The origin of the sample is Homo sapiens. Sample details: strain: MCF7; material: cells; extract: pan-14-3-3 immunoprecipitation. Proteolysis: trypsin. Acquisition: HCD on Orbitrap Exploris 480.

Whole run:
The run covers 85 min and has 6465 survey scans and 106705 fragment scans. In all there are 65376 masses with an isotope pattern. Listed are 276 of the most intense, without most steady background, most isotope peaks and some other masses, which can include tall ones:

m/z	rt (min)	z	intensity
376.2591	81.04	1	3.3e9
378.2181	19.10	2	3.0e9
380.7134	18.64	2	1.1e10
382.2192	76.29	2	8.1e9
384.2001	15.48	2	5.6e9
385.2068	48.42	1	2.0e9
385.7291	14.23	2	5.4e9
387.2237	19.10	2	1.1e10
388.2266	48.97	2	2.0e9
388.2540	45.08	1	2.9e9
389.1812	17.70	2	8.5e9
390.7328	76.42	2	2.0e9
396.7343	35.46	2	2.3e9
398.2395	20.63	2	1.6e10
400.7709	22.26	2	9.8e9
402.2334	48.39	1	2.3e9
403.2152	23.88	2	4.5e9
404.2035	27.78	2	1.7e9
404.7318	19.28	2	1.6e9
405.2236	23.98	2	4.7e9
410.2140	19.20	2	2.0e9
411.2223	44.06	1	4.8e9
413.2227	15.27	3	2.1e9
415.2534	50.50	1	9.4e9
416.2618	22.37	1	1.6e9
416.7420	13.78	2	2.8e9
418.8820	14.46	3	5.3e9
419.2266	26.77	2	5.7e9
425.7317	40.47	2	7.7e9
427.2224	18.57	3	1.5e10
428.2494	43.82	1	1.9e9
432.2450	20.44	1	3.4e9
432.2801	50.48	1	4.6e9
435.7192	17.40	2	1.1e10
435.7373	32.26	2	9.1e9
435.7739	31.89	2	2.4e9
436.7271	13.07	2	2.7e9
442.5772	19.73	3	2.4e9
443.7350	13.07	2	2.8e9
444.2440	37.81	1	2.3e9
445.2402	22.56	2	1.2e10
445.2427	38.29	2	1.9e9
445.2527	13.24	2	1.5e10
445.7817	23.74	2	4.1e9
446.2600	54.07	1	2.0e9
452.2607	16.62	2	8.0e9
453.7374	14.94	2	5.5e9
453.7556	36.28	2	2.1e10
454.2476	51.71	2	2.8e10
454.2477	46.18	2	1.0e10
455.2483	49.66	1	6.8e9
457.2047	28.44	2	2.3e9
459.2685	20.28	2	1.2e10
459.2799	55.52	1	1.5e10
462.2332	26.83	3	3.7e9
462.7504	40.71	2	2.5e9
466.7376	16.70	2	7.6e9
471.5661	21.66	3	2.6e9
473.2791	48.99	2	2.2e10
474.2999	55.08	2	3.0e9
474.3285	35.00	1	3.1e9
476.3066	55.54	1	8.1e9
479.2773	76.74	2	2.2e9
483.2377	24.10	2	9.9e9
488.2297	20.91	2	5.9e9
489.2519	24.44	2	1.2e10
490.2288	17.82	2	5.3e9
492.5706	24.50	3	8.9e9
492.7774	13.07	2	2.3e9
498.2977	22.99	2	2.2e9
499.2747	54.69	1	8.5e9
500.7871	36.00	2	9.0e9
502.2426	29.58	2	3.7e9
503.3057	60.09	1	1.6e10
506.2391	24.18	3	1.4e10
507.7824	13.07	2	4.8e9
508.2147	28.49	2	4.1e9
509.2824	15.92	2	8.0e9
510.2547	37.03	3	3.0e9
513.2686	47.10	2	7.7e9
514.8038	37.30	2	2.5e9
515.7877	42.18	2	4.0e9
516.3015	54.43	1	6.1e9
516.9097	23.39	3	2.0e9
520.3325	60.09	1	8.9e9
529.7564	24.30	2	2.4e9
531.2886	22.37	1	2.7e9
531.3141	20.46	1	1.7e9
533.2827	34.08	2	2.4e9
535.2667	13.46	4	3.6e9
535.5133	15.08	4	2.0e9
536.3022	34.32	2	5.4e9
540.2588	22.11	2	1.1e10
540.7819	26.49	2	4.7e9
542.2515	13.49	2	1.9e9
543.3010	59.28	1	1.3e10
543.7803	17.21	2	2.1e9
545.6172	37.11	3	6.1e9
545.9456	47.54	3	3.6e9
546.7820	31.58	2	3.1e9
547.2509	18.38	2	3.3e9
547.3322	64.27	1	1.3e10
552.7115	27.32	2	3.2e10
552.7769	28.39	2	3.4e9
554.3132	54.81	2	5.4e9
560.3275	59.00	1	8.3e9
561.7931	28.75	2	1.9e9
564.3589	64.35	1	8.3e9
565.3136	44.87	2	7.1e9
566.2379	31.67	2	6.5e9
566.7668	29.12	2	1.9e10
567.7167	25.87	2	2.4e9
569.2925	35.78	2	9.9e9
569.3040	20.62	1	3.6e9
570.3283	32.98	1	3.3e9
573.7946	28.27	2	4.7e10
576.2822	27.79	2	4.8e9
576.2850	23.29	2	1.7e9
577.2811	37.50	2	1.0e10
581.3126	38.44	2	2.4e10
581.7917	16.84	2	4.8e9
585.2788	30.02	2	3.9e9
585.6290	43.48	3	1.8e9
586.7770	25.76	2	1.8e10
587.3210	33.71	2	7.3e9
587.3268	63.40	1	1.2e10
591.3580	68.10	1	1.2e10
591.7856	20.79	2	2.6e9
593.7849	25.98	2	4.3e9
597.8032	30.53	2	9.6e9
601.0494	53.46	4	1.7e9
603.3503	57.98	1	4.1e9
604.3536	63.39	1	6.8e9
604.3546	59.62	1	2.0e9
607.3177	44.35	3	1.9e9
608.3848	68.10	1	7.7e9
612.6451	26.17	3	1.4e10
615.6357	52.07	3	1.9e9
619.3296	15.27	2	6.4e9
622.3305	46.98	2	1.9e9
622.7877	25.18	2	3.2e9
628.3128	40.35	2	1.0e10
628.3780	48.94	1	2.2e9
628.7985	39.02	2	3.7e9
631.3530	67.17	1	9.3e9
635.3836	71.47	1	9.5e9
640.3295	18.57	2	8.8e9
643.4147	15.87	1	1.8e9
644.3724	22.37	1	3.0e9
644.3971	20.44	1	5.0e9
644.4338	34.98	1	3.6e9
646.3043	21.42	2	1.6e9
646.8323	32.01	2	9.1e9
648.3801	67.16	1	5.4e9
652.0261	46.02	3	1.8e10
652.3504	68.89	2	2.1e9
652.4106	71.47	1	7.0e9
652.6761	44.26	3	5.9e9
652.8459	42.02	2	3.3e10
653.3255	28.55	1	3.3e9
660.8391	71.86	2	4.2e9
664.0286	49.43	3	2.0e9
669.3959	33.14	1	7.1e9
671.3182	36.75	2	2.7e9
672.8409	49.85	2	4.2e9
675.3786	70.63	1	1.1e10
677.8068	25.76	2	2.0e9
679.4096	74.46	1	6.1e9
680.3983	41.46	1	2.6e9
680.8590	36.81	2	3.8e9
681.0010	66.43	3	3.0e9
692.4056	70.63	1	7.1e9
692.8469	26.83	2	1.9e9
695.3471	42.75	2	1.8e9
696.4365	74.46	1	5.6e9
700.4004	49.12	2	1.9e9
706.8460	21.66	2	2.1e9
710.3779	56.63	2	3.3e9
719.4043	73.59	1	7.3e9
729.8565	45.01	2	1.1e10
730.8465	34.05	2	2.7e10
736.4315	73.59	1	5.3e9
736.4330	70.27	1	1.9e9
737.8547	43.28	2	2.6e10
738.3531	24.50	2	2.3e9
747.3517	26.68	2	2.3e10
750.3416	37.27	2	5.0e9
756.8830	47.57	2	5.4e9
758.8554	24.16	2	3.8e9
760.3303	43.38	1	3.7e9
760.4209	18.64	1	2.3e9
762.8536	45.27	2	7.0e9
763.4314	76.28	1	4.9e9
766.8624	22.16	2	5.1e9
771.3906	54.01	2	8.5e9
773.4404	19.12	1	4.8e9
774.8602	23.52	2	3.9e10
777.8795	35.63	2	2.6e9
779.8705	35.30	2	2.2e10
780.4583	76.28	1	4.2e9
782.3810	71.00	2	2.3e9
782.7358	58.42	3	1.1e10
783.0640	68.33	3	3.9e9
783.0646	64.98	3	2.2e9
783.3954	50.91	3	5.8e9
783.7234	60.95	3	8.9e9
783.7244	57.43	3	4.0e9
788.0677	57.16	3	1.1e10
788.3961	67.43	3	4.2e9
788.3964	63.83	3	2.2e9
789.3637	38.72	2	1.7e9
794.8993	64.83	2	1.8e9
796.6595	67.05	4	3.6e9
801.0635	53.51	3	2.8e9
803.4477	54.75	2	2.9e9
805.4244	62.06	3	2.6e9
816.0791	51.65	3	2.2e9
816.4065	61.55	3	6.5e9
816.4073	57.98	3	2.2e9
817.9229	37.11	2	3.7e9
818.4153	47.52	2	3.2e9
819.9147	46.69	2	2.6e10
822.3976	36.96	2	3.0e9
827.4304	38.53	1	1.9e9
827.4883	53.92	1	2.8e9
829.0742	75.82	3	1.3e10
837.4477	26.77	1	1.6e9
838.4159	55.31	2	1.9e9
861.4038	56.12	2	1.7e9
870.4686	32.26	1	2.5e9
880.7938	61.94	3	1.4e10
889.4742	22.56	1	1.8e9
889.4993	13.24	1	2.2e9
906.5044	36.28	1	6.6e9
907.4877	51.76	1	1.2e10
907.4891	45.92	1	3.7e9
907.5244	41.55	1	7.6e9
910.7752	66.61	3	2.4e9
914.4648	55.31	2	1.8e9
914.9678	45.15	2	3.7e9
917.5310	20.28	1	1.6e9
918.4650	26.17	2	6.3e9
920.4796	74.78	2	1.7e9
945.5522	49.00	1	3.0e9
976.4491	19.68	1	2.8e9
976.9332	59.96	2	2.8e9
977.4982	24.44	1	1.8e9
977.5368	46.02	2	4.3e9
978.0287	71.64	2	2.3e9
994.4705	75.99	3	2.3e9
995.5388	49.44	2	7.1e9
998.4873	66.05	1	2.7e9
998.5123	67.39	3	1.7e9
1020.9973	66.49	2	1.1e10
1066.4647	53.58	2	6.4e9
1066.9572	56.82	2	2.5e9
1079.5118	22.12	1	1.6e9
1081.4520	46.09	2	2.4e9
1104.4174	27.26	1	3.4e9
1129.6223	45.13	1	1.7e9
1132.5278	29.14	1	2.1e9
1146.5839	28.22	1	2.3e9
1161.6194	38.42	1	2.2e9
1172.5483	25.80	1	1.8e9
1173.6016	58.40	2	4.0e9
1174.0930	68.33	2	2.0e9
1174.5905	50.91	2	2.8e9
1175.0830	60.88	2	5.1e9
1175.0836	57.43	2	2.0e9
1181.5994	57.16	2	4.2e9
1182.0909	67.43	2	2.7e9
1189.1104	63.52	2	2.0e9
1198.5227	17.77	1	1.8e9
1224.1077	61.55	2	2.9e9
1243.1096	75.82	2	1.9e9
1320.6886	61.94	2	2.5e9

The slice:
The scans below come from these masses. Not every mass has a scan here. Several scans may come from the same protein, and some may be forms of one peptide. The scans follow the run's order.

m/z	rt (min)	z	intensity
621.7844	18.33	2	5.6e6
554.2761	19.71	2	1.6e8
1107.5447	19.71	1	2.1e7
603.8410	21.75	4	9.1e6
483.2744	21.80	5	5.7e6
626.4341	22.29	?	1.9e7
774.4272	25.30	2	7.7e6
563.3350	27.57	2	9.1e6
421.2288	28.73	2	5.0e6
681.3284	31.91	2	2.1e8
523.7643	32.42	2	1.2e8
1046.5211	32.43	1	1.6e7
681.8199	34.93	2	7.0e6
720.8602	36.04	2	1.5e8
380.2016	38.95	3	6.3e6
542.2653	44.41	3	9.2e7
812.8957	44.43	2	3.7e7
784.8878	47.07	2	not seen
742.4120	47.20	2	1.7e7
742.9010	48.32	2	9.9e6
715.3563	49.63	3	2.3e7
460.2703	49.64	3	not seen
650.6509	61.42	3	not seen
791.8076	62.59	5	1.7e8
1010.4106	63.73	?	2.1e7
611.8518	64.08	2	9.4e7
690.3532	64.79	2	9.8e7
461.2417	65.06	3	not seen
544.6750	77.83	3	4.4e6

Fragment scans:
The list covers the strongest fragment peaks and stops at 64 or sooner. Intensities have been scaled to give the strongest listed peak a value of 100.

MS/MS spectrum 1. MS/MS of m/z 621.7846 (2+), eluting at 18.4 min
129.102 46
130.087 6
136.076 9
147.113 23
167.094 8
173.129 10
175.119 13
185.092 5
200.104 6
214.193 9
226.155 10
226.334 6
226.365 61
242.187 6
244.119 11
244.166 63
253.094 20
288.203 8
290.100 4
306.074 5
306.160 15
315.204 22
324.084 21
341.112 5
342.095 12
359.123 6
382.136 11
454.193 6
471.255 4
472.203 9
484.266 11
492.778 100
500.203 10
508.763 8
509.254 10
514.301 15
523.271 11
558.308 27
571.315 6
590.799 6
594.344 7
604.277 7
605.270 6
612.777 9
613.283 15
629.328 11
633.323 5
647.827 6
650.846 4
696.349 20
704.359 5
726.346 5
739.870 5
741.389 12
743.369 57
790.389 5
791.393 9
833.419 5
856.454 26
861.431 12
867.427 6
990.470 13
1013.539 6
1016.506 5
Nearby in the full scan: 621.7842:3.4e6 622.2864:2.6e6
Fragment ions: 147.113 -> y1 +K, 244.166 -> y2 +P, 315.204 -> y3 +A, 861.431 -> y7, 990.470 -> y8 +E, 253.094 -> b2 +HD, 382.136 -> b3 +E, 500.203 -> b8++, 129.102 -> y1-H2O, 130.087 -> y1-NH3, 226.155 -> y2-H2O, 612.777 -> precursor-H2O++
ID: HDEWLSC(cam)APK
ID confidence: high
From: Calmodulin-binding transcription activator 2 (CAMTA2, O94983)

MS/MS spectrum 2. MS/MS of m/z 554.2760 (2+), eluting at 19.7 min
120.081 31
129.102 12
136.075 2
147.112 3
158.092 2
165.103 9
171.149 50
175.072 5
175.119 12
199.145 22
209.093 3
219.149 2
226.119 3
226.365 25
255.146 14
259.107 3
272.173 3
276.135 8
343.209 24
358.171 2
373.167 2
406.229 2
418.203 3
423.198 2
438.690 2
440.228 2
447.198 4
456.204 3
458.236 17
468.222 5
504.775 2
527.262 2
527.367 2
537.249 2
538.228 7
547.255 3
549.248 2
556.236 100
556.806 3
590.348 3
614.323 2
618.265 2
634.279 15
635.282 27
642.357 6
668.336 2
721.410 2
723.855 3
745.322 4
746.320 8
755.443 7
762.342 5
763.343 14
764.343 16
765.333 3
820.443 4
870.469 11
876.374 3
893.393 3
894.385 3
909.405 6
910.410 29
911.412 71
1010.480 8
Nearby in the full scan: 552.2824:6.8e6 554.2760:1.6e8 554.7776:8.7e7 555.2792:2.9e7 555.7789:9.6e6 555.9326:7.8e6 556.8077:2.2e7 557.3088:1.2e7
Fragment ions: 175.119 -> y1 +R, 418.203 -> y3 +NE, 547.255 -> y4 +E, 634.279 -> y5 +S, 762.342 -> y6 +Q, 909.405 -> y7 +F, 199.145 -> b2 +VV, 158.092 -> y1-NH3, 745.322 -> y6-NH3, 171.149 -> a2, 120.081 -> imm. F
ID: VVFQSENER
ID confidence: high
From: Unconventional myosin-Vc (MYO5C, Q9NQX4)

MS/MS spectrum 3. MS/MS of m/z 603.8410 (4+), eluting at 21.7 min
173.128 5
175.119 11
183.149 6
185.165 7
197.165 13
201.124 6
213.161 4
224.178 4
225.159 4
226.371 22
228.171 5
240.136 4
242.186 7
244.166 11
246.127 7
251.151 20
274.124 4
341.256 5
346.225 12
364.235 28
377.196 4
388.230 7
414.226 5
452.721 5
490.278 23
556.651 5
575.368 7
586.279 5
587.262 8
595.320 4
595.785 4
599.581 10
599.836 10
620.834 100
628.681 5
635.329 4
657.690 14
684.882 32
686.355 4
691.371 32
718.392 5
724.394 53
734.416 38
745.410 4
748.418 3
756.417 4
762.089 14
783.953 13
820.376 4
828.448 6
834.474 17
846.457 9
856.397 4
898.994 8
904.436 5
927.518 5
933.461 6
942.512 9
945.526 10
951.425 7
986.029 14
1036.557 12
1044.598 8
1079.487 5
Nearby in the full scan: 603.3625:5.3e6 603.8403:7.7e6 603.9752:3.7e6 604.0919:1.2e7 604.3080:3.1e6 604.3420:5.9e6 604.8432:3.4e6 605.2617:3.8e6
Fragment ions: 175.119 -> y1 +R, 620.834 -> y11++, 414.226 -> y11+++, 684.882 -> y12++ +K, 734.416 -> y13++ +V, 783.953 -> y14++ +V, 834.474 -> y15++ +T, 556.651 -> y15+++, 898.994 -> y16++ +E, 942.512 -> y17++ +S, 628.681 -> y17+++, 986.029 -> y18++ +S, 657.690 -> y18+++, 1036.557 -> y19++ +T, 691.371 -> y19+++, 724.394 -> y20+++ +V, 762.089 -> y21+++ +I, 242.186 -> b2 +KI, 341.256 -> b3 +V, 745.410 -> b7, 846.457 -> b8 +T, 945.526 -> b9 +V, 1044.598 -> b10 +V, 224.178 -> b2-H2O, 225.159 -> b2-NH3, 828.448 -> b8-H2O, 927.518 -> b9-H2O, 599.581 -> precursor-NH3++++, 173.128 -> int(VT-CO), 185.165 -> int(IV-CO), 201.124 -> int(VT), 213.161 -> int(IV), 228.171 -> int(VK), 599.836 -> precursor-NH3++++ isotope
ID: KIVTSSETVVKPMTRPQAVNAR
ID confidence: high
From: Unconventional myosin-Vc (MYO5C, Q9NQX4)

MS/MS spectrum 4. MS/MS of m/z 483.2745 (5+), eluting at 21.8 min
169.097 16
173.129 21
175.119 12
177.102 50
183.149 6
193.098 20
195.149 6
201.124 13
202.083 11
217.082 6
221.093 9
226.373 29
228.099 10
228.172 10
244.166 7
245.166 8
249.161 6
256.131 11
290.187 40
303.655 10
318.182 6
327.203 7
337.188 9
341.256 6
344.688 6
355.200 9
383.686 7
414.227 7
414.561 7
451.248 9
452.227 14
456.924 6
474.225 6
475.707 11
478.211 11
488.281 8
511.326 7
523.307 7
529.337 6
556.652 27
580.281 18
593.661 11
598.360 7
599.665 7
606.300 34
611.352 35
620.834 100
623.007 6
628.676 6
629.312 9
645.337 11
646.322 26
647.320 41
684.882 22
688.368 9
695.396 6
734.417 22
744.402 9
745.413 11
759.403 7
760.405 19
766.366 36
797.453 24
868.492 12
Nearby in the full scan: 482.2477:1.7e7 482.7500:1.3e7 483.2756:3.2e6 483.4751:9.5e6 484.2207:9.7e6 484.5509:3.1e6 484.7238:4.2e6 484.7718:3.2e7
The same neutral mass as scan 3, at another charge and at about the same time. The peaks in common include that scan's b7, y1, y11++, y11+++, y12++, y13++, y15+++ and y17+++.
Fragment ions: 175.119 -> y1 +R, 620.834 -> y11++, 414.227 -> y11+++, 684.882 -> y12++ +K, 456.924 -> y12+++, 734.417 -> y13++ +V, 556.652 -> y15+++ +TV, 599.665 -> y16+++ +E, 628.676 -> y17+++ +S, 341.256 -> b3 +KIV, 529.337 -> b5 +TS, 745.413 -> b7 +SE, 511.326 -> b5-H2O, 598.360 -> b6-H2O, 414.561 -> y11+++ isotope
ID: KIVTSSETVVKPMTRPQAVNAR
ID confidence: fairly high
From: Unconventional myosin-Vc (MYO5C, Q9NQX4)

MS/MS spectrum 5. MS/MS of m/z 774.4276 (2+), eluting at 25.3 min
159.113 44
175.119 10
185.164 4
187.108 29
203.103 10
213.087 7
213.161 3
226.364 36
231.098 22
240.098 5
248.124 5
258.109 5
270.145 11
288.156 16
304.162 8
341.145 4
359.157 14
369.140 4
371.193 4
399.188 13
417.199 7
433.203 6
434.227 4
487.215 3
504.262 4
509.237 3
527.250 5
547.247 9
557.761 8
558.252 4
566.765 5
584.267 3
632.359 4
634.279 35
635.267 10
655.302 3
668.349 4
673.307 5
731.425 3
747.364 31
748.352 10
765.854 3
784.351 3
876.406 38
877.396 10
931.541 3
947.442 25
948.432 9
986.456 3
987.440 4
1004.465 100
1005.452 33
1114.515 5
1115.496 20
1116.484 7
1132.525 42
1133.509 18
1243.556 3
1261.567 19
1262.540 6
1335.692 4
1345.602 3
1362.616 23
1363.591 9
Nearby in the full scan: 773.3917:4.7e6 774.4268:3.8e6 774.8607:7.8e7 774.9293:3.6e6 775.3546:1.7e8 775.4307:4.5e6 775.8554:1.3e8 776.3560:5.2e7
Fragment ions: 175.119 -> y1 +R, 504.262 -> y4 +PMT, 632.359 -> y5 +K, 731.425 -> y6 +V, 931.541 -> y8 +TV, 1335.692 -> y12, 668.349 -> y12++, 213.161 -> b2 +IV, 185.164 -> a2
ID: IVTSSETVVKPMTR
ID confidence: low
From: Unconventional myosin-Vc (MYO5C, Q9NQX4), if the peptide is right

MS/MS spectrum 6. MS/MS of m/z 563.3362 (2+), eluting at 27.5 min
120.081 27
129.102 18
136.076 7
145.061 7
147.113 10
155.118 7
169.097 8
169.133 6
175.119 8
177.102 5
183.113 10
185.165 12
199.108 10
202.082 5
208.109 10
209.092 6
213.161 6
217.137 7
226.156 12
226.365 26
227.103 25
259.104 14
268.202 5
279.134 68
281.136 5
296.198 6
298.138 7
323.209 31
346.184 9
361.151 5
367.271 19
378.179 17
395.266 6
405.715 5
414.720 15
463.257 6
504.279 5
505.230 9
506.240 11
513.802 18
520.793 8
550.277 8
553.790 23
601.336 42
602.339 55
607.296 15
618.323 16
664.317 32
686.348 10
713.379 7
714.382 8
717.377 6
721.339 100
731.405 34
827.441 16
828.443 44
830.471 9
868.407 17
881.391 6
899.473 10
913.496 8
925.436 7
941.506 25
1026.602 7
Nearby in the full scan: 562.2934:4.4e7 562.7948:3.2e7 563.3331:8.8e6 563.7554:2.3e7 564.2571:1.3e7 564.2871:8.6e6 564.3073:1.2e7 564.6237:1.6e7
Fragment ions: 147.113 -> y1 +K, 504.279 -> y4 +QTQ, 618.323 -> y5 +N, 731.405 -> y6 +I, 830.471 -> y7 +V, 1026.602 -> y9 +LT(-h2o), 513.802 -> y9++, 213.161 -> b2 +VL, 296.198 -> b3 +T(-h2o), 395.266 -> b4 +V, 129.102 -> y1-H2O, 714.382 -> y6-NH3, 185.165 -> a2, 268.202 -> a3, 367.271 -> a4
ID: VLT(-h2o)VINQTQK
ID confidence: low
From: Large ribosomal subunit protein uL29 (RPL35, P42766), if the peptide is right

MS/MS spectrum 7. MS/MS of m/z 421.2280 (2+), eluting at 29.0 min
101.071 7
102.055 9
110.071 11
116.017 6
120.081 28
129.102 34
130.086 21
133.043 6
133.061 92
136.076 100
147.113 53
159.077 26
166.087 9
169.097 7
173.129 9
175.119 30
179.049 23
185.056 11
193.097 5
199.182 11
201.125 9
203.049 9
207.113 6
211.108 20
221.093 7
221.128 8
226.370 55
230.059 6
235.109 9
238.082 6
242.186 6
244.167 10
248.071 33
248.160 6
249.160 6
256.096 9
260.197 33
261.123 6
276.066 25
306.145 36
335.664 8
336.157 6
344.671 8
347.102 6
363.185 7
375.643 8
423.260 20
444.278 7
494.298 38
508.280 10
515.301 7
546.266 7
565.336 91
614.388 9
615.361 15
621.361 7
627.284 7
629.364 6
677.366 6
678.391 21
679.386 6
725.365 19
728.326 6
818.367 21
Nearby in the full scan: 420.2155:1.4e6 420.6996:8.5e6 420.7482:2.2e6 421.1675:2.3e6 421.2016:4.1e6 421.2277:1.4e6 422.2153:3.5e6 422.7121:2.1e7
Fragment ions: 147.113 -> y1 +K, 248.160 -> y2 +T, 508.280 -> y4 +LM(ox), 621.361 -> y5 +I, 678.391 -> y6 +G, 221.093 -> b2 +YG, 129.102 -> y1-H2O, 130.086 -> y1-NH3, 614.388 -> y6-CH4SO, 193.097 -> a2, 136.076 -> imm. Y
ID: YGILM(ox)TK
ID confidence: high
From: Unconventional myosin-Vc (MYO5C, Q9NQX4)

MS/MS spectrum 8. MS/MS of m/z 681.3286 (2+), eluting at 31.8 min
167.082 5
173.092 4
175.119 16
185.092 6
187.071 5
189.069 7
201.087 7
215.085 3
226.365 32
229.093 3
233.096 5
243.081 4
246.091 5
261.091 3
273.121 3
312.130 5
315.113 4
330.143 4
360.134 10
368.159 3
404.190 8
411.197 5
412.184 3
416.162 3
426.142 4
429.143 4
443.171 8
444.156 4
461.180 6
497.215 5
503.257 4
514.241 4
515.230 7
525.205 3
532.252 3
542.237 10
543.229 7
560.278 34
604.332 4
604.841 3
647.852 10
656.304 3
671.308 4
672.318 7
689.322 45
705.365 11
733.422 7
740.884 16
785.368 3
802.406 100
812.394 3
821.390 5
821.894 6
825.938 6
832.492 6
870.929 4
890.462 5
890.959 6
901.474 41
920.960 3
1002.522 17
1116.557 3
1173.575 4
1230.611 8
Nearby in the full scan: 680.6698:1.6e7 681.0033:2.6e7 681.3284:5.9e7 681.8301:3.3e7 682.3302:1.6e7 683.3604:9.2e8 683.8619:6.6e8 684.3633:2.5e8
Fragment ions: 175.119 -> y1 +R, 404.190 -> y3 +ND, 503.257 -> y4 +V, 560.278 -> y5 +G, 689.322 -> y6 +E, 802.406 -> y7 +I, 901.474 -> y8 +V, 1002.522 -> y9 +T, 1116.557 -> y10 +N, 1230.611 -> y12 +GG, 189.069 -> b2 +MG, 246.091 -> b3 +G, 360.134 -> b4 +N, 461.180 -> b5 +T, 273.121 -> y2-NH3, 671.308 -> y6-H2O, 443.171 -> b5-H2O, 444.156 -> b5-NH3, 542.237 -> b6-H2O, 543.229 -> b6-NH3, 656.304 -> b7-NH3, 672.318 -> precursor-H2O++, 187.071 -> int(EG), 229.093 -> int(GGN), 330.143 -> int(GGNT)
ID: MGGNTVIEGVNDR
ID confidence: high
From: Unconventional myosin-Vc (MYO5C, Q9NQX4)

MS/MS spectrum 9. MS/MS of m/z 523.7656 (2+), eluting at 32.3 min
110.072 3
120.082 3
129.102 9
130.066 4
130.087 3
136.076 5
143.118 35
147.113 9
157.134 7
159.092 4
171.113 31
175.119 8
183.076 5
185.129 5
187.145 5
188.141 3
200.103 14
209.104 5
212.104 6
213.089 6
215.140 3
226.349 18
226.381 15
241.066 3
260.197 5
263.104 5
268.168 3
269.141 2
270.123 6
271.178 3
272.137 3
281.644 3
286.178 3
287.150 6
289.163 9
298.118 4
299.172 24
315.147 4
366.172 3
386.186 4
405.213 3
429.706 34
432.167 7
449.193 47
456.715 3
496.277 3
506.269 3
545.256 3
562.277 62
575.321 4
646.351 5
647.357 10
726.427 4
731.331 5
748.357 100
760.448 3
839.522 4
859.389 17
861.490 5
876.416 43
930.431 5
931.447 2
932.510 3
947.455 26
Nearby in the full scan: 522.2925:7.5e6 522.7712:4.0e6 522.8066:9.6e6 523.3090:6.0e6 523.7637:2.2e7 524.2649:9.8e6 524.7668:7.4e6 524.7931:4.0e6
Fragment ions: 175.119 -> y1 +R, 289.163 -> y2 +N, 449.193 -> y3 +C(cam), 562.277 -> y4 +L, 281.644 -> y4++, 748.357 -> y5 +W, 876.416 -> y6 +Q, 947.455 -> y7 +A, 171.113 -> b2 +VA, 299.172 -> b3 +Q, 272.137 -> y2-NH3, 432.167 -> y3-NH3, 545.256 -> y4-NH3, 731.331 -> y5-NH3, 366.172 -> y5-NH3++, 859.389 -> y6-NH3, 930.431 -> y7-NH3, 143.118 -> a2, 271.178 -> a3, 200.103 -> int(AQ), 287.150 -> int(QW-CO), 315.147 -> int(QW), 386.186 -> int(AQW), 159.092 -> imm. W
ID: VAQWLC(cam)NR
ID confidence: high
From: Unconventional myosin-Vc (MYO5C, Q9NQX4)

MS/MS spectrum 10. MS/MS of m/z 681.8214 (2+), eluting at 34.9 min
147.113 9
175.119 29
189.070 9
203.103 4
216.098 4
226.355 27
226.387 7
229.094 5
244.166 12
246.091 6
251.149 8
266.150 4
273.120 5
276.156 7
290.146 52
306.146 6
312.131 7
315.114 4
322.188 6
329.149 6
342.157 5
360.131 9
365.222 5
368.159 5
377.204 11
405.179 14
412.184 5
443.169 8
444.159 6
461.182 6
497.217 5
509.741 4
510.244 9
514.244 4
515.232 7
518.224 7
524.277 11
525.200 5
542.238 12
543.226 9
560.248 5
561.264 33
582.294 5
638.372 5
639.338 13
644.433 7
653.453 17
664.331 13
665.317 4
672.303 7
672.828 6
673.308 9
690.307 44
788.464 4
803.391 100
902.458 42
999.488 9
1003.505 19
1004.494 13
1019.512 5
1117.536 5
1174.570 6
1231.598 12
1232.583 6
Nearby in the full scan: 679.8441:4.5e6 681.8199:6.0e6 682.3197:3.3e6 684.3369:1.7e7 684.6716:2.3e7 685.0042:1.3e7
Relative to scan 8, this peptide measures about 0.99 Da heavier. The peaks in common include scan 8's b2, b3, b4, b5 and y1. Shifted by that mass: that scan's y5 to 561.264, y6 to 690.307, y7 to 803.391, y8 to 902.458, y9 to 1003.505.
Fragment ions: 175.119 -> y1 +R, 290.146 -> y2 +D, 561.264 -> y5 +GVN(deam), 690.307 -> y6 +E, 803.391 -> y7 +I, 902.458 -> y8 +V, 1003.505 -> y9 +T, 1174.570 -> y11 +GN, 1231.598 -> y12 +G, 189.070 -> b2 +MG, 246.091 -> b3 +G, 360.131 -> b4 +N, 461.182 -> b5 +T, 560.248 -> b6 +V, 273.120 -> y2-NH3, 443.169 -> b5-H2O, 444.159 -> b5-NH3, 542.238 -> b6-H2O, 543.226 -> b6-NH3, 673.308 -> precursor-NH3++, 216.098 -> int(NT), 229.094 -> int(GGN)
ID: MGGNTVIEGVN(deam)DR
ID confidence: high
From: Unconventional myosin-Vc (MYO5C, Q9NQX4)

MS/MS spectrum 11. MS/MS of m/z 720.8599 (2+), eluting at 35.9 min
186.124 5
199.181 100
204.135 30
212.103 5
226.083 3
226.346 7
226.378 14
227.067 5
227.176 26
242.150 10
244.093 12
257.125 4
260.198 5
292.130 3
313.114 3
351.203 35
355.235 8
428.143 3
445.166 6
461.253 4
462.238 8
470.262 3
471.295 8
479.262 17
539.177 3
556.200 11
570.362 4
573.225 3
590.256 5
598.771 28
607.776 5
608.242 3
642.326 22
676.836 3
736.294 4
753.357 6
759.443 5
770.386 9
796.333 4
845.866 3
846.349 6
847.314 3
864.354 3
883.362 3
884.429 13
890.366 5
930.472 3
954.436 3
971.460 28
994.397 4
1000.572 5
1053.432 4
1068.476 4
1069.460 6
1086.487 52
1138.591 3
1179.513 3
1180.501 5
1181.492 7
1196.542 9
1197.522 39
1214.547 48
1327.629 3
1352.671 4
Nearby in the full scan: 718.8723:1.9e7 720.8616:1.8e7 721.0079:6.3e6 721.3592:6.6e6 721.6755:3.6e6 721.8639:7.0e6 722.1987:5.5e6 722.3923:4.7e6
Fragment ions: 204.135 -> y2 +GK, 351.203 -> y3 +F, 479.262 -> y4 +Q, 642.326 -> y5 +Y, 770.386 -> y6 +Q, 884.429 -> y7 +N, 971.460 -> y8 +S, 1086.487 -> y9 +D, 1214.547 -> y10 +Q, 607.776 -> y10++, 1327.629 -> y11 +I, 227.176 -> b2 +LI, 355.235 -> b3 +Q, 470.262 -> b4 +D, 186.124 -> y2-H2O, 461.253 -> y4-H2O, 462.238 -> y4-NH3, 753.357 -> y6-NH3, 954.436 -> y8-NH3, 1068.476 -> y9-H2O, 1069.460 -> y9-NH3, 1196.542 -> y10-H2O, 1197.522 -> y10-NH3, 598.771 -> y10-H2O++, 199.181 -> a2, 242.150 -> int(IQ), 244.093 -> int(QD), 292.130 -> int(QY), 445.166 -> int(QDSN)
ID: LIQDSNQYQFGK
ID confidence: high
From: Unconventional myosin-Vc (MYO5C, Q9NQX4)
Likely interfering peptide: KYEDIC(cam)PSTHNMDVPNIK (3+, m/z 721.01): 260.198 -> y2, 471.295 -> y4, 570.362 -> y5, 930.472 -> y8, 1352.671 -> y12

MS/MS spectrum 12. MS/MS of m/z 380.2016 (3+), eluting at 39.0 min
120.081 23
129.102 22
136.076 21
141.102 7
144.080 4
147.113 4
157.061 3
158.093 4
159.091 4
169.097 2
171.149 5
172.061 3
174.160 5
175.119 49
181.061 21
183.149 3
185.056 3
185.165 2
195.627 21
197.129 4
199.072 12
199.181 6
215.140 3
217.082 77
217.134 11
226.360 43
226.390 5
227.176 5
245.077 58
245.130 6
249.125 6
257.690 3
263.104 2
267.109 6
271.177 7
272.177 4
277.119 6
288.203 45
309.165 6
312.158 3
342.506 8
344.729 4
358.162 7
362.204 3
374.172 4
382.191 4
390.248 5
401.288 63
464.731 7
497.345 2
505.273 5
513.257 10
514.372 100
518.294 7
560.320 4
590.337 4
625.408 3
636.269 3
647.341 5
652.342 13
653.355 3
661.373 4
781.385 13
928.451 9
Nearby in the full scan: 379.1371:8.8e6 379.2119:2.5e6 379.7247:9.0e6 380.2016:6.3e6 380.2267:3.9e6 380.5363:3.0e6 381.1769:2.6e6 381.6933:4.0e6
Fragment ions: 175.119 -> y1 +R, 390.248 -> y3 +SK, 195.627 -> y3++, 505.273 -> y4 +D, 652.342 -> y5 +F, 781.385 -> y6 +E, 928.451 -> y7 +F, 464.731 -> y7++, 513.257 -> y8++ +P, 342.506 -> y8+++, 158.093 -> y1-NH3, 382.191 -> y6-H2O++, 183.149 -> a2, 374.172 -> int(PFE), 636.269 -> int(PFEFD), 120.081 -> imm. F
ID: LPFEFDSKR
ID confidence: high
From: Unconventional myosin-Vc (MYO5C, Q9NQX4)

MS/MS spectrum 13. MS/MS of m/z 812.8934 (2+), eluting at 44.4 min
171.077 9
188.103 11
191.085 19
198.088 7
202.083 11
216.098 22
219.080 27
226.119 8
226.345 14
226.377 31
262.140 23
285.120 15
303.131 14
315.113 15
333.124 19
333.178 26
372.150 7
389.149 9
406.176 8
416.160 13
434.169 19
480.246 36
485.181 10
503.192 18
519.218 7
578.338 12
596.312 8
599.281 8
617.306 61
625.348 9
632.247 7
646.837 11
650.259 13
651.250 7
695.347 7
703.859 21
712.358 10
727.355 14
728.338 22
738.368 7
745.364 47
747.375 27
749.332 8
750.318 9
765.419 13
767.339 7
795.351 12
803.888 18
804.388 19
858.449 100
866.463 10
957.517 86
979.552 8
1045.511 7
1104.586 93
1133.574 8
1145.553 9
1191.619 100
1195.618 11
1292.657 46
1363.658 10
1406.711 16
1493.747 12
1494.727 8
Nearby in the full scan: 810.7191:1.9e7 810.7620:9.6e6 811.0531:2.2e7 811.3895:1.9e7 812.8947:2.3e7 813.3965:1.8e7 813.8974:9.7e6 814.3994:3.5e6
Fragment ions: 262.140 -> y2 +DK, 333.178 -> y3 +A, 480.246 -> y4 +F, 617.306 -> y5 +H, 745.364 -> y6 +Q, 858.449 -> y7 +I, 957.517 -> y8 +V, 1104.586 -> y9 +F, 1191.619 -> y10 +S, 596.312 -> y10++, 1292.657 -> y11 +T, 646.837 -> y11++, 1406.711 -> y12 +N, 703.859 -> y12++, 1493.747 -> y13 +S, 747.375 -> y13++, 219.080 -> b2 +MS, 333.124 -> b3 +N, 434.169 -> b4 +T, 767.339 -> b7 +SFV, 1145.553 -> b10 +IQH, 1363.658 -> b12 +FA, 727.355 -> y6-H2O, 728.338 -> y6-NH3, 695.347 -> y12-NH3++, 738.368 -> y13-H2O++, 315.113 -> b3-H2O, 416.160 -> b4-H2O, 503.192 -> b5-H2O, 650.259 -> b6-H2O, 651.250 -> b6-NH3, 749.332 -> b7-H2O, 750.318 -> b7-NH3, 191.085 -> a2, 406.176 -> a4, 803.888 -> precursor-H2O++, 804.388 -> precursor-NH3++, 188.103 -> int(NT-CO), 198.088 -> int(NT-H2O), 202.083 -> int(SN), 216.098 -> int(NT), 285.120 -> int(SNT-H2O), 303.131 -> int(SNT)
ID: MSNTSFVIQHFADK
ID confidence: high
From: Unconventional myosin-Vc (MYO5C, Q9NQX4)

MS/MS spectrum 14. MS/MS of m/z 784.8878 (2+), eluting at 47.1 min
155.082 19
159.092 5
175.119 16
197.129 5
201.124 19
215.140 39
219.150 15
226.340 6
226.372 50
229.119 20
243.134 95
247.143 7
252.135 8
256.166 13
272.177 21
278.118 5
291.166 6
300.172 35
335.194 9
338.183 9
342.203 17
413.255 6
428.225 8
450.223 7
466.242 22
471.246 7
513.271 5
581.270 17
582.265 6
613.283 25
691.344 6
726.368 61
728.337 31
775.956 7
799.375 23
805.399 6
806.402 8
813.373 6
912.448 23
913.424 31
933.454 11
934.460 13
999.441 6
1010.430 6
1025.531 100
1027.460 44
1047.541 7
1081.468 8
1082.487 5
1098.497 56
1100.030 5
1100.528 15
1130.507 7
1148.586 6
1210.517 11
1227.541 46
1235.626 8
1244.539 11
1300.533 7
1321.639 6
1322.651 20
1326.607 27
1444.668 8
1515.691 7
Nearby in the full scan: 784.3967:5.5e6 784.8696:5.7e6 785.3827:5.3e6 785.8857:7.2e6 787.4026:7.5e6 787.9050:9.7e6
Fragment ions: 175.119 -> y1 +R, 691.344 -> y5, 805.399 -> y6 +N, 934.460 -> y7 +Q(deam), 1047.541 -> y8 +L, 1148.586 -> y9 +T, 1235.626 -> y10 +S, 1322.651 -> y11 +S, 247.143 -> b2 +VF, 726.368 -> y12-H2O++, 219.150 -> a2, 159.092 -> imm. W
ID: VFSSTLQ(deam)NWQTTR
ID confidence: medium
Also possible: VFSSTLQN(deam)WQTTR, very low
From: Exportin-T (XPOT, O43592), if the peptide is right

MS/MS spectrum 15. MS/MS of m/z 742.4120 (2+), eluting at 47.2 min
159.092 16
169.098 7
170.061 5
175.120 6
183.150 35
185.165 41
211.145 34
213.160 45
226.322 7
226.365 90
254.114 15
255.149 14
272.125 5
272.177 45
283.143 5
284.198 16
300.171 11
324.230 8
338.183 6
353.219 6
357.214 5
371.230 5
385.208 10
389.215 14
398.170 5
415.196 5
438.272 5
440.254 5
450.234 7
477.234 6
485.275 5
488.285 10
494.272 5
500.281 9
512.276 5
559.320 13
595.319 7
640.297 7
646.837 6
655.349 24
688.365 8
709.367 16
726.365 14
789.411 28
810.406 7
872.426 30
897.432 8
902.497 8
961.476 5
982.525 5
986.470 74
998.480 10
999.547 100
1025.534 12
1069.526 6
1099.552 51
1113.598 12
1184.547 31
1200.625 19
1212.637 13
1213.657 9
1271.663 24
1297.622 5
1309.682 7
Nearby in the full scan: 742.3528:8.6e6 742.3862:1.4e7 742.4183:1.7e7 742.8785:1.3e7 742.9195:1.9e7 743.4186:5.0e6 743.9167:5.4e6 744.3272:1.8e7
Fragment ions: 389.215 -> y4, 488.285 -> y5 +V, 559.320 -> y6 +A, 688.365 -> y7 +E, 789.411 -> y8 +T, 902.497 -> y9 +I, 999.547 -> y10 +P, 500.281 -> y10++, 1113.598 -> y11 +N, 1200.625 -> y12 +S, 1271.663 -> y13 +A, 213.160 -> b2 +VL, 284.198 -> b3 +A, 371.230 -> b4 +S, 485.275 -> b5 +N, 982.525 -> y10-NH3, 353.219 -> b4-H2O, 185.165 -> a2, 512.276 -> int(PITEA)
ID: VLASNPITEAVGNAK
ID confidence: high
From: Unconventional myosin-Vc (MYO5C, Q9NQX4)
Likely interfering peptide: SSPLLNYNTGVYR (2+, m/z 742.38): 175.120 -> y1, 272.125 -> b3, 338.183 -> y2, 385.208 -> b4, 494.272 -> y4, 595.319 -> y5, 709.367 -> y6, 872.426 -> y7, 986.470 -> y8, 1099.552 -> y9, 1212.637 -> y10

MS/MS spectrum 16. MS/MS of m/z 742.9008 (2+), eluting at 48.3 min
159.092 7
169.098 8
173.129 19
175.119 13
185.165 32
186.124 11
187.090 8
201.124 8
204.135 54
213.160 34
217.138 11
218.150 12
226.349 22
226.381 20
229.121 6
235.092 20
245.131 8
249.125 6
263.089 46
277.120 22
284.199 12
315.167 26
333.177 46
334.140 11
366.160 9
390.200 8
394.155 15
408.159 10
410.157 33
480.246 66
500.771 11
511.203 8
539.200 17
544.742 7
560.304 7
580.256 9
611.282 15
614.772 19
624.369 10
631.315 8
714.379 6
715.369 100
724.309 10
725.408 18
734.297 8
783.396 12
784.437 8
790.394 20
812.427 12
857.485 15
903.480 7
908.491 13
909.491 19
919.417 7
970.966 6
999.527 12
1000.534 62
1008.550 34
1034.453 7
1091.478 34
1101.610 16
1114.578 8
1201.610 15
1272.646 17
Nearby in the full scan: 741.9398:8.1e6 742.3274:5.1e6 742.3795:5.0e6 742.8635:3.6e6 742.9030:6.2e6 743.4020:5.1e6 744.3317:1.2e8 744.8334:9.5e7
Against scan 15, the neutral mass is about 0.98 Da heavier. Shared peaks include scan 15's b2 and b3. Moved by the same mass: that scan's y4 to 390.200, y6 to 560.304, y8 to 790.394, y9 to 903.480, y10 to 1000.534.
Fragment ions: 218.150 -> y2 +AK, 333.177 -> y3 +N(deam), 390.200 -> y4 +G, 560.304 -> y6 +AV, 790.394 -> y8 +TE, 903.480 -> y9 +I, 1000.534 -> y10 +P, 500.771 -> y10++, 1114.578 -> y11 +N, 1201.610 -> y12 +S, 1272.646 -> y13 +A, 213.160 -> b2 +VL, 284.199 -> b3 +A, 201.124 -> y2-NH3, 315.167 -> y3-H2O, 185.165 -> a2
ID: VLASNPITEAVGN(deam)AK
ID confidence: fairly high
From: Unconventional myosin-Vc (MYO5C, Q9NQX4)

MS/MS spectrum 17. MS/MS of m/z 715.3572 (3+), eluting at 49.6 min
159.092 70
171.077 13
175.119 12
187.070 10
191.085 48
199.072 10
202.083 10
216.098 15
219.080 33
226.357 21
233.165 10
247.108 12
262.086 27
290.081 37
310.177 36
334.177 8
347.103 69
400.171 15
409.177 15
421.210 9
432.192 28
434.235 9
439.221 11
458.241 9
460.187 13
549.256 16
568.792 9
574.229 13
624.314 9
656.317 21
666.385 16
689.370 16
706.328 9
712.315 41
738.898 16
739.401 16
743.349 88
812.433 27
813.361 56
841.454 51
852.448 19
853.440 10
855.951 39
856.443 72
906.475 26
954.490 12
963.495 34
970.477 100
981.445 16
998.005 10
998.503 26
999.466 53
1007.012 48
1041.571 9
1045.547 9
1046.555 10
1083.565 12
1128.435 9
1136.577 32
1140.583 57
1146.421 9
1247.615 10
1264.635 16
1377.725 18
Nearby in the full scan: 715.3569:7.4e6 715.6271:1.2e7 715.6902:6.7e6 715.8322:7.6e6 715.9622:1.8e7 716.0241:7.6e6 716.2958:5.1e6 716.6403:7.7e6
Against scan 13, the neutral mass is about 519.28 Da heavier. Shared peaks include scan 13's b2. Shifted by that mass, divided by the ion's charge: scan 13's y3 to 852.448 (y7 here), y5 to 1136.577 (y9 here), y6 to 1264.635 (y10 here), y7 to 1377.725 (y11 here), y10++ to 855.951 (y14++ here).
Fragment ions: 310.177 -> y2 +YK, 439.221 -> y3 +E, 666.385 -> y5 +KV, 852.448 -> y7 +AD, 1136.577 -> y9 +HF, 568.792 -> y9++, 1264.635 -> y10 +Q, 1377.725 -> y11 +I, 689.370 -> y11++, 738.898 -> y12++ +V, 812.433 -> y13++ +F, 855.951 -> y14++ +S, 906.475 -> y15++ +T, 963.495 -> y16++ +N, 1007.012 -> y17++ +S, 219.080 -> b2 +MS, 421.210 -> y3-H2O, 1247.615 -> y10-NH3, 624.314 -> y10-NH3++, 954.490 -> y16-H2O++, 998.005 -> y17-H2O++, 998.503 -> y17-NH3++, 191.085 -> a2, 334.177 -> int(SFV), 739.401 -> y12++ isotope
ID: MSNTSFVIQHFADKVEYK
ID confidence: high
From: Unconventional myosin-Vc (MYO5C, Q9NQX4)
Likely interfering peptide: C(cam)EGINISGNFYR (2+, m/z 715.33): 175.119 -> y1, 290.081 -> b2, 347.103 -> b3, 460.187 -> b4, 574.229 -> b5, 656.317 -> y5, 743.349 -> y6, 970.477 -> y8, 1083.565 -> y9, 1140.583 -> y10

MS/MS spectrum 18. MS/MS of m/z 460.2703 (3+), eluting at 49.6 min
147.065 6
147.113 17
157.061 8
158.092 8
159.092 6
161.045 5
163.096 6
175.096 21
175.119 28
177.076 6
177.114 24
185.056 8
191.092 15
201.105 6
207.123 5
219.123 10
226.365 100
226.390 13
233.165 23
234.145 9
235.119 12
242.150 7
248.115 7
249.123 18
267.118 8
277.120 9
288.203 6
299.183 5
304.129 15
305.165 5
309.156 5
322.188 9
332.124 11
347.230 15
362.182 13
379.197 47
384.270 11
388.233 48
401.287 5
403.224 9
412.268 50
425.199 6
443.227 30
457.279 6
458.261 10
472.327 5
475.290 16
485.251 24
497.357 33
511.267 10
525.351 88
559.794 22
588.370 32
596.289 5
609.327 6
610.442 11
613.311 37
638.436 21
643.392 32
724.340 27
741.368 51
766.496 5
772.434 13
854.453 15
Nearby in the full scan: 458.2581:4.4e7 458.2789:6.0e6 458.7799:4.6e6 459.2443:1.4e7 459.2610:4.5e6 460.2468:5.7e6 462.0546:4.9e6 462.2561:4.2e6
Fragment ions: 175.119 -> y1 +R, 322.188 -> y2 +F, 485.251 -> y3 +Y, 613.311 -> y4 +Q, 741.368 -> y5 +Q, 854.453 -> y6 +I, 299.183 -> b3 +RAA, 412.268 -> b4 +L, 525.351 -> b5 +I, 638.436 -> b6 +I, 766.496 -> b7 +Q, 158.092 -> y1-NH3, 596.289 -> y4-NH3, 724.340 -> y5-NH3, 384.270 -> a4, 497.357 -> a5, 610.442 -> a6
ID: RAALIIQQYFR
ID confidence: high
From: Unconventional myosin-Vc (MYO5C, Q9NQX4)

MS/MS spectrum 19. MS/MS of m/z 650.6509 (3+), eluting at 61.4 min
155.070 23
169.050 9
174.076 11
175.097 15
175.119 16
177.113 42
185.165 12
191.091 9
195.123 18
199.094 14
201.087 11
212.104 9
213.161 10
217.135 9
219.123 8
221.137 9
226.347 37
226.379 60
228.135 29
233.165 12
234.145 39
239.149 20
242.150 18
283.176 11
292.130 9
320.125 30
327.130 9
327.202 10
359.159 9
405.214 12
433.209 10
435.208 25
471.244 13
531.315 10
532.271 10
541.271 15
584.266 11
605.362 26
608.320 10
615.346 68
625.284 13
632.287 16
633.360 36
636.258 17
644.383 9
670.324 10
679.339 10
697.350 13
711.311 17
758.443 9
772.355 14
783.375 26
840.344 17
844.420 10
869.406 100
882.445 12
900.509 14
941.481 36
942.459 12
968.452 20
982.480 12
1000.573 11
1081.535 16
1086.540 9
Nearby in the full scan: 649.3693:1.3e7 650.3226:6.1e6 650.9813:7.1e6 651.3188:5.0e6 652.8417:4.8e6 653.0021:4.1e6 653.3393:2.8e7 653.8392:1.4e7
Fragment ions: 234.145 -> y2 +SK, 625.284 -> y5 +EFD, 772.355 -> y6 +F, 869.406 -> y7 +P, 435.208 -> y7++, 982.480 -> y8 +L, 783.375 -> y13++, 711.311 -> b6, 840.344 -> b7 +E, 968.452 -> b8 +K, 1081.535 -> b9 +L, 541.271 -> b9++, 532.271 -> b9-H2O++, 327.130 -> int(PND), 584.266 -> int(PNDEK), 697.350 -> int(PNDEKL)
ID: C(pyrocam)IKPNDEKLPFEFDSK
ID confidence: medium
From: Unconventional myosin-Vc (MYO5C, Q9NQX4), if the peptide is right

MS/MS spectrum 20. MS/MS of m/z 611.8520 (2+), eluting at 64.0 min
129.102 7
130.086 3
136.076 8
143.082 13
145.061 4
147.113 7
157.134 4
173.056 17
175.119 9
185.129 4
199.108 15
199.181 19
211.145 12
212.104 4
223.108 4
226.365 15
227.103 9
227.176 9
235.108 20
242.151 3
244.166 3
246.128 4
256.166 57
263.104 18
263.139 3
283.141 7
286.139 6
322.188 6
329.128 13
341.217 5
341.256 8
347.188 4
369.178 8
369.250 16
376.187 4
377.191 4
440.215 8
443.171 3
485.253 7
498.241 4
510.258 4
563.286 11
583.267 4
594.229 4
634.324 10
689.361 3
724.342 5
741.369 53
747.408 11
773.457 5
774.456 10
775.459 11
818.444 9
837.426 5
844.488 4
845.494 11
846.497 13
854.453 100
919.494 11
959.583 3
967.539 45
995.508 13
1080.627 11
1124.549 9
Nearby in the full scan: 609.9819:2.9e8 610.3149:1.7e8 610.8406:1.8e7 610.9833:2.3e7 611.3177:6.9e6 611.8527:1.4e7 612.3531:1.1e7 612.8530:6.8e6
Compared with scan 18, the neutral mass is about 156.10 Da lighter. Recurring here: that scan's y1, y2, y3, y5 and y6. Moved by the same mass: scan 18's b3 to 143.082 (b2 here), b4 to 256.166 (b3 here), b5 to 369.250 (b4 here).
Fragment ions: 175.119 -> y1 +R, 322.188 -> y2 +F, 485.253 -> y3 +Y, 741.369 -> y5 +QQ, 854.453 -> y6 +I, 967.539 -> y7 +I, 1080.627 -> y8 +L, 143.082 -> b2 +AA, 256.166 -> b3 +L, 369.250 -> b4 +I, 724.342 -> y5-NH3, 837.426 -> y6-NH3, 341.256 -> a4, 157.134 -> int(AL-CO), 185.129 -> int(AL), 199.181 -> int(LI-CO), 227.176 -> int(LI), 242.151 -> int(IQ), 136.076 -> imm. Y
ID: AALIIQQYFR
ID confidence: high
From: Unconventional myosin-Vc (MYO5C, Q9NQX4)

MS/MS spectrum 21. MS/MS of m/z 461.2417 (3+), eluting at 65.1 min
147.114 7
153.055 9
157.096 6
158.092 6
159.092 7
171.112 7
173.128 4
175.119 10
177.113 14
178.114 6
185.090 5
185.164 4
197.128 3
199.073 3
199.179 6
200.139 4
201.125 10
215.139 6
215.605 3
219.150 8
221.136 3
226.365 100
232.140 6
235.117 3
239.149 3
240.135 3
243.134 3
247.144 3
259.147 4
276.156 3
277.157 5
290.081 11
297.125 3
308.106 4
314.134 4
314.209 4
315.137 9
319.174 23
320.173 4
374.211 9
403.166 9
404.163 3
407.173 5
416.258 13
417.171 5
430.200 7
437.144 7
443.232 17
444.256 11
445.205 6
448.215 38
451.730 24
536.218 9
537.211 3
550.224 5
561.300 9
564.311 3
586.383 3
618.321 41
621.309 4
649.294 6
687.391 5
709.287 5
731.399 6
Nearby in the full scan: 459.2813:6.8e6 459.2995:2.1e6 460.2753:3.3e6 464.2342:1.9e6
Fragment ions: 175.119 -> y1 +R, 232.140 -> y2 +G, 319.174 -> y3 +S, 448.215 -> y4 +E, 561.300 -> y5 +L, 618.321 -> y6 +G, 731.399 -> y7 +L, 247.144 -> b2 +VF, 407.173 -> b3 +C(cam), 536.218 -> b4 +E, 649.294 -> b5 +L, 158.092 -> y1-NH3, 430.200 -> y4-H2O, 215.605 -> y4-H2O++, 219.150 -> a2, 621.309 -> a5, 403.166 -> int(C(cam)EL)
ID: VFC(cam)ELLGLESGR at M+2
ID confidence: high
From: Unconventional myosin-Vc (MYO5C, Q9NQX4)

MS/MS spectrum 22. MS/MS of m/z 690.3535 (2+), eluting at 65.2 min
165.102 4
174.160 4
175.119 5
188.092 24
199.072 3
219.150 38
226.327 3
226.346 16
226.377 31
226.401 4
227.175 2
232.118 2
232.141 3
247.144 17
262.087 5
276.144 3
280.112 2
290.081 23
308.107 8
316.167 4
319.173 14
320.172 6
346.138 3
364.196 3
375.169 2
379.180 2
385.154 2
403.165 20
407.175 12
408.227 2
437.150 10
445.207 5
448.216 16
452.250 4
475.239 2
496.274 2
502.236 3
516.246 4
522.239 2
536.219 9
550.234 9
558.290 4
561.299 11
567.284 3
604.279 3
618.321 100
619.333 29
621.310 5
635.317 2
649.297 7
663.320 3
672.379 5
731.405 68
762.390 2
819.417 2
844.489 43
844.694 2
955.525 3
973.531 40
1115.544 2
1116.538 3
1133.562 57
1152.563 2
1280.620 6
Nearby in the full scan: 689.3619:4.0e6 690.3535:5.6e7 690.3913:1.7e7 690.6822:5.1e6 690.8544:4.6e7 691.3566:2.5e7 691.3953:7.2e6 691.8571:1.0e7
Fragment ions: 175.119 -> y1 +R, 232.141 -> y2 +G, 319.173 -> y3 +S, 448.216 -> y4 +E, 561.299 -> y5 +L, 618.321 -> y6 +G, 731.405 -> y7 +L, 844.489 -> y8 +L, 973.531 -> y9 +E, 1133.562 -> y10 +C(cam), 567.284 -> y10++, 1280.620 -> y11 +F, 247.144 -> b2 +VF, 407.175 -> b3 +C(cam), 536.219 -> b4 +E, 649.297 -> b5 +L, 762.390 -> b6 +L, 955.525 -> y9-H2O, 1115.544 -> y10-H2O, 1116.538 -> y10-NH3, 219.150 -> a2, 379.180 -> a3, 621.310 -> a5, 227.175 -> int(LL), 262.087 -> int(C(cam)E-CO), 280.112 -> int(FC(cam)-CO), 290.081 -> int(C(cam)E), 308.107 -> int(FC(cam)), 385.154 -> int(C(cam)EL-H2O), 403.165 -> int(C(cam)EL), 437.150 -> int(FC(cam)E), 516.246 -> int(C(cam)ELL), 550.234 -> int(FC(cam)EL)
ID: VFC(cam)ELLGLESGR
ID confidence: high
From: Unconventional myosin-Vc (MYO5C, Q9NQX4)

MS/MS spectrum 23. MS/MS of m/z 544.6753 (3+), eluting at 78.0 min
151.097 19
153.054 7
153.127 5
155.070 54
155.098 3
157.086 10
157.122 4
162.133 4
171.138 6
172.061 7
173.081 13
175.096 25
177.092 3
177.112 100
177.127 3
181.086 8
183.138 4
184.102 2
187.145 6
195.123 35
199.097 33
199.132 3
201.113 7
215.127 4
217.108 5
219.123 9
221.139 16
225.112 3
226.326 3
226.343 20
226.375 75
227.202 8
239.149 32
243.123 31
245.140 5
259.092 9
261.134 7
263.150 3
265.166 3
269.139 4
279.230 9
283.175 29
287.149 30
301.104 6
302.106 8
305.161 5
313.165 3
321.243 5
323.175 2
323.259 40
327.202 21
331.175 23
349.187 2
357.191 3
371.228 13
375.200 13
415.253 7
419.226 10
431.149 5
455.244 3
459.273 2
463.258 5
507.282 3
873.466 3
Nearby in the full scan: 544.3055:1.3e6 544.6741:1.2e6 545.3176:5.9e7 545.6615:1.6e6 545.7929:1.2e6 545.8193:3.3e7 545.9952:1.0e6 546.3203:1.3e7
Fragment ions: none
ID: no peptide assigned

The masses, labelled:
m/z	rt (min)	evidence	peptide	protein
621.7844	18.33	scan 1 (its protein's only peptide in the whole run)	HDEWLSC(cam)APK	CAMTA2 (rests on one peptide)
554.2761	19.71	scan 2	VVFQSENER	MYO5C
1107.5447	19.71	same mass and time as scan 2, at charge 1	VVFQSENER	MYO5C
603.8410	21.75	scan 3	KIVTSSETVVKPMTRPQAVNAR	MYO5C
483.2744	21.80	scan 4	KIVTSSETVVKPMTRPQAVNAR	MYO5C
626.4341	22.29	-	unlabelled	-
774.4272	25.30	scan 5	IVTSSETVVKPMTR (uncertain)	MYO5C, if the peptide is right
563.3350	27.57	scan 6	VLT(-h2o)VINQTQK (only a guess)	RPL35, if the peptide is right
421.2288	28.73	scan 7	YGILM(ox)TK	MYO5C
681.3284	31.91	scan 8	MGGNTVIEGVNDR	MYO5C
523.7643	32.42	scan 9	VAQWLC(cam)NR	MYO5C
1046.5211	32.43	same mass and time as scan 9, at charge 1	VAQWLC(cam)NR	MYO5C
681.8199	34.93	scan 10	MGGNTVIEGVN(deam)DR	MYO5C
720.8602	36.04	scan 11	LIQDSNQYQFGK	MYO5C
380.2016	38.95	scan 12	LPFEFDSKR	MYO5C
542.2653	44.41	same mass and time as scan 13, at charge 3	MSNTSFVIQHFADK	MYO5C
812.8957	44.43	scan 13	MSNTSFVIQHFADK	MYO5C
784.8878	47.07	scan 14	VFSSTLQ(deam)NWQTTR (uncertain)	XPOT, if the peptide is right
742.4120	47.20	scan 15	VLASNPITEAVGNAK	MYO5C
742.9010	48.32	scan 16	VLASNPITEAVGN(deam)AK	MYO5C
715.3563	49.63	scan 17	MSNTSFVIQHFADKVEYK	MYO5C
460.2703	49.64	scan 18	RAALIIQQYFR	MYO5C
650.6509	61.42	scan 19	C(pyrocam)IKPNDEKLPFEFDSK (uncertain)	MYO5C, if the peptide is right
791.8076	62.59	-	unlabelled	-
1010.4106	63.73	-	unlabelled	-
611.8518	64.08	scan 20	AALIIQQYFR	MYO5C
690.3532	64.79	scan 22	VFC(cam)ELLGLESGR	MYO5C
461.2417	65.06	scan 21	VFC(cam)ELLGLESGR at M+2	MYO5C
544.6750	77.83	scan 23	unlabelled	-

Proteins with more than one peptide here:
- Scans 2, 3, 4, 7, 8, 9, 10, 11, 12, 13, 15, 16, 17, 18, 20, 21 and 22: 13 peptides of Unconventional myosin-Vc (MYO5C, Q9NQX4). These scans cover residues 194-208, 247-255, 288-300, 357-398, 541-558, 657-665, 699-705, 724-735 and 781-791 of its 1742 residues. Scans 5 and 19 may belong here too.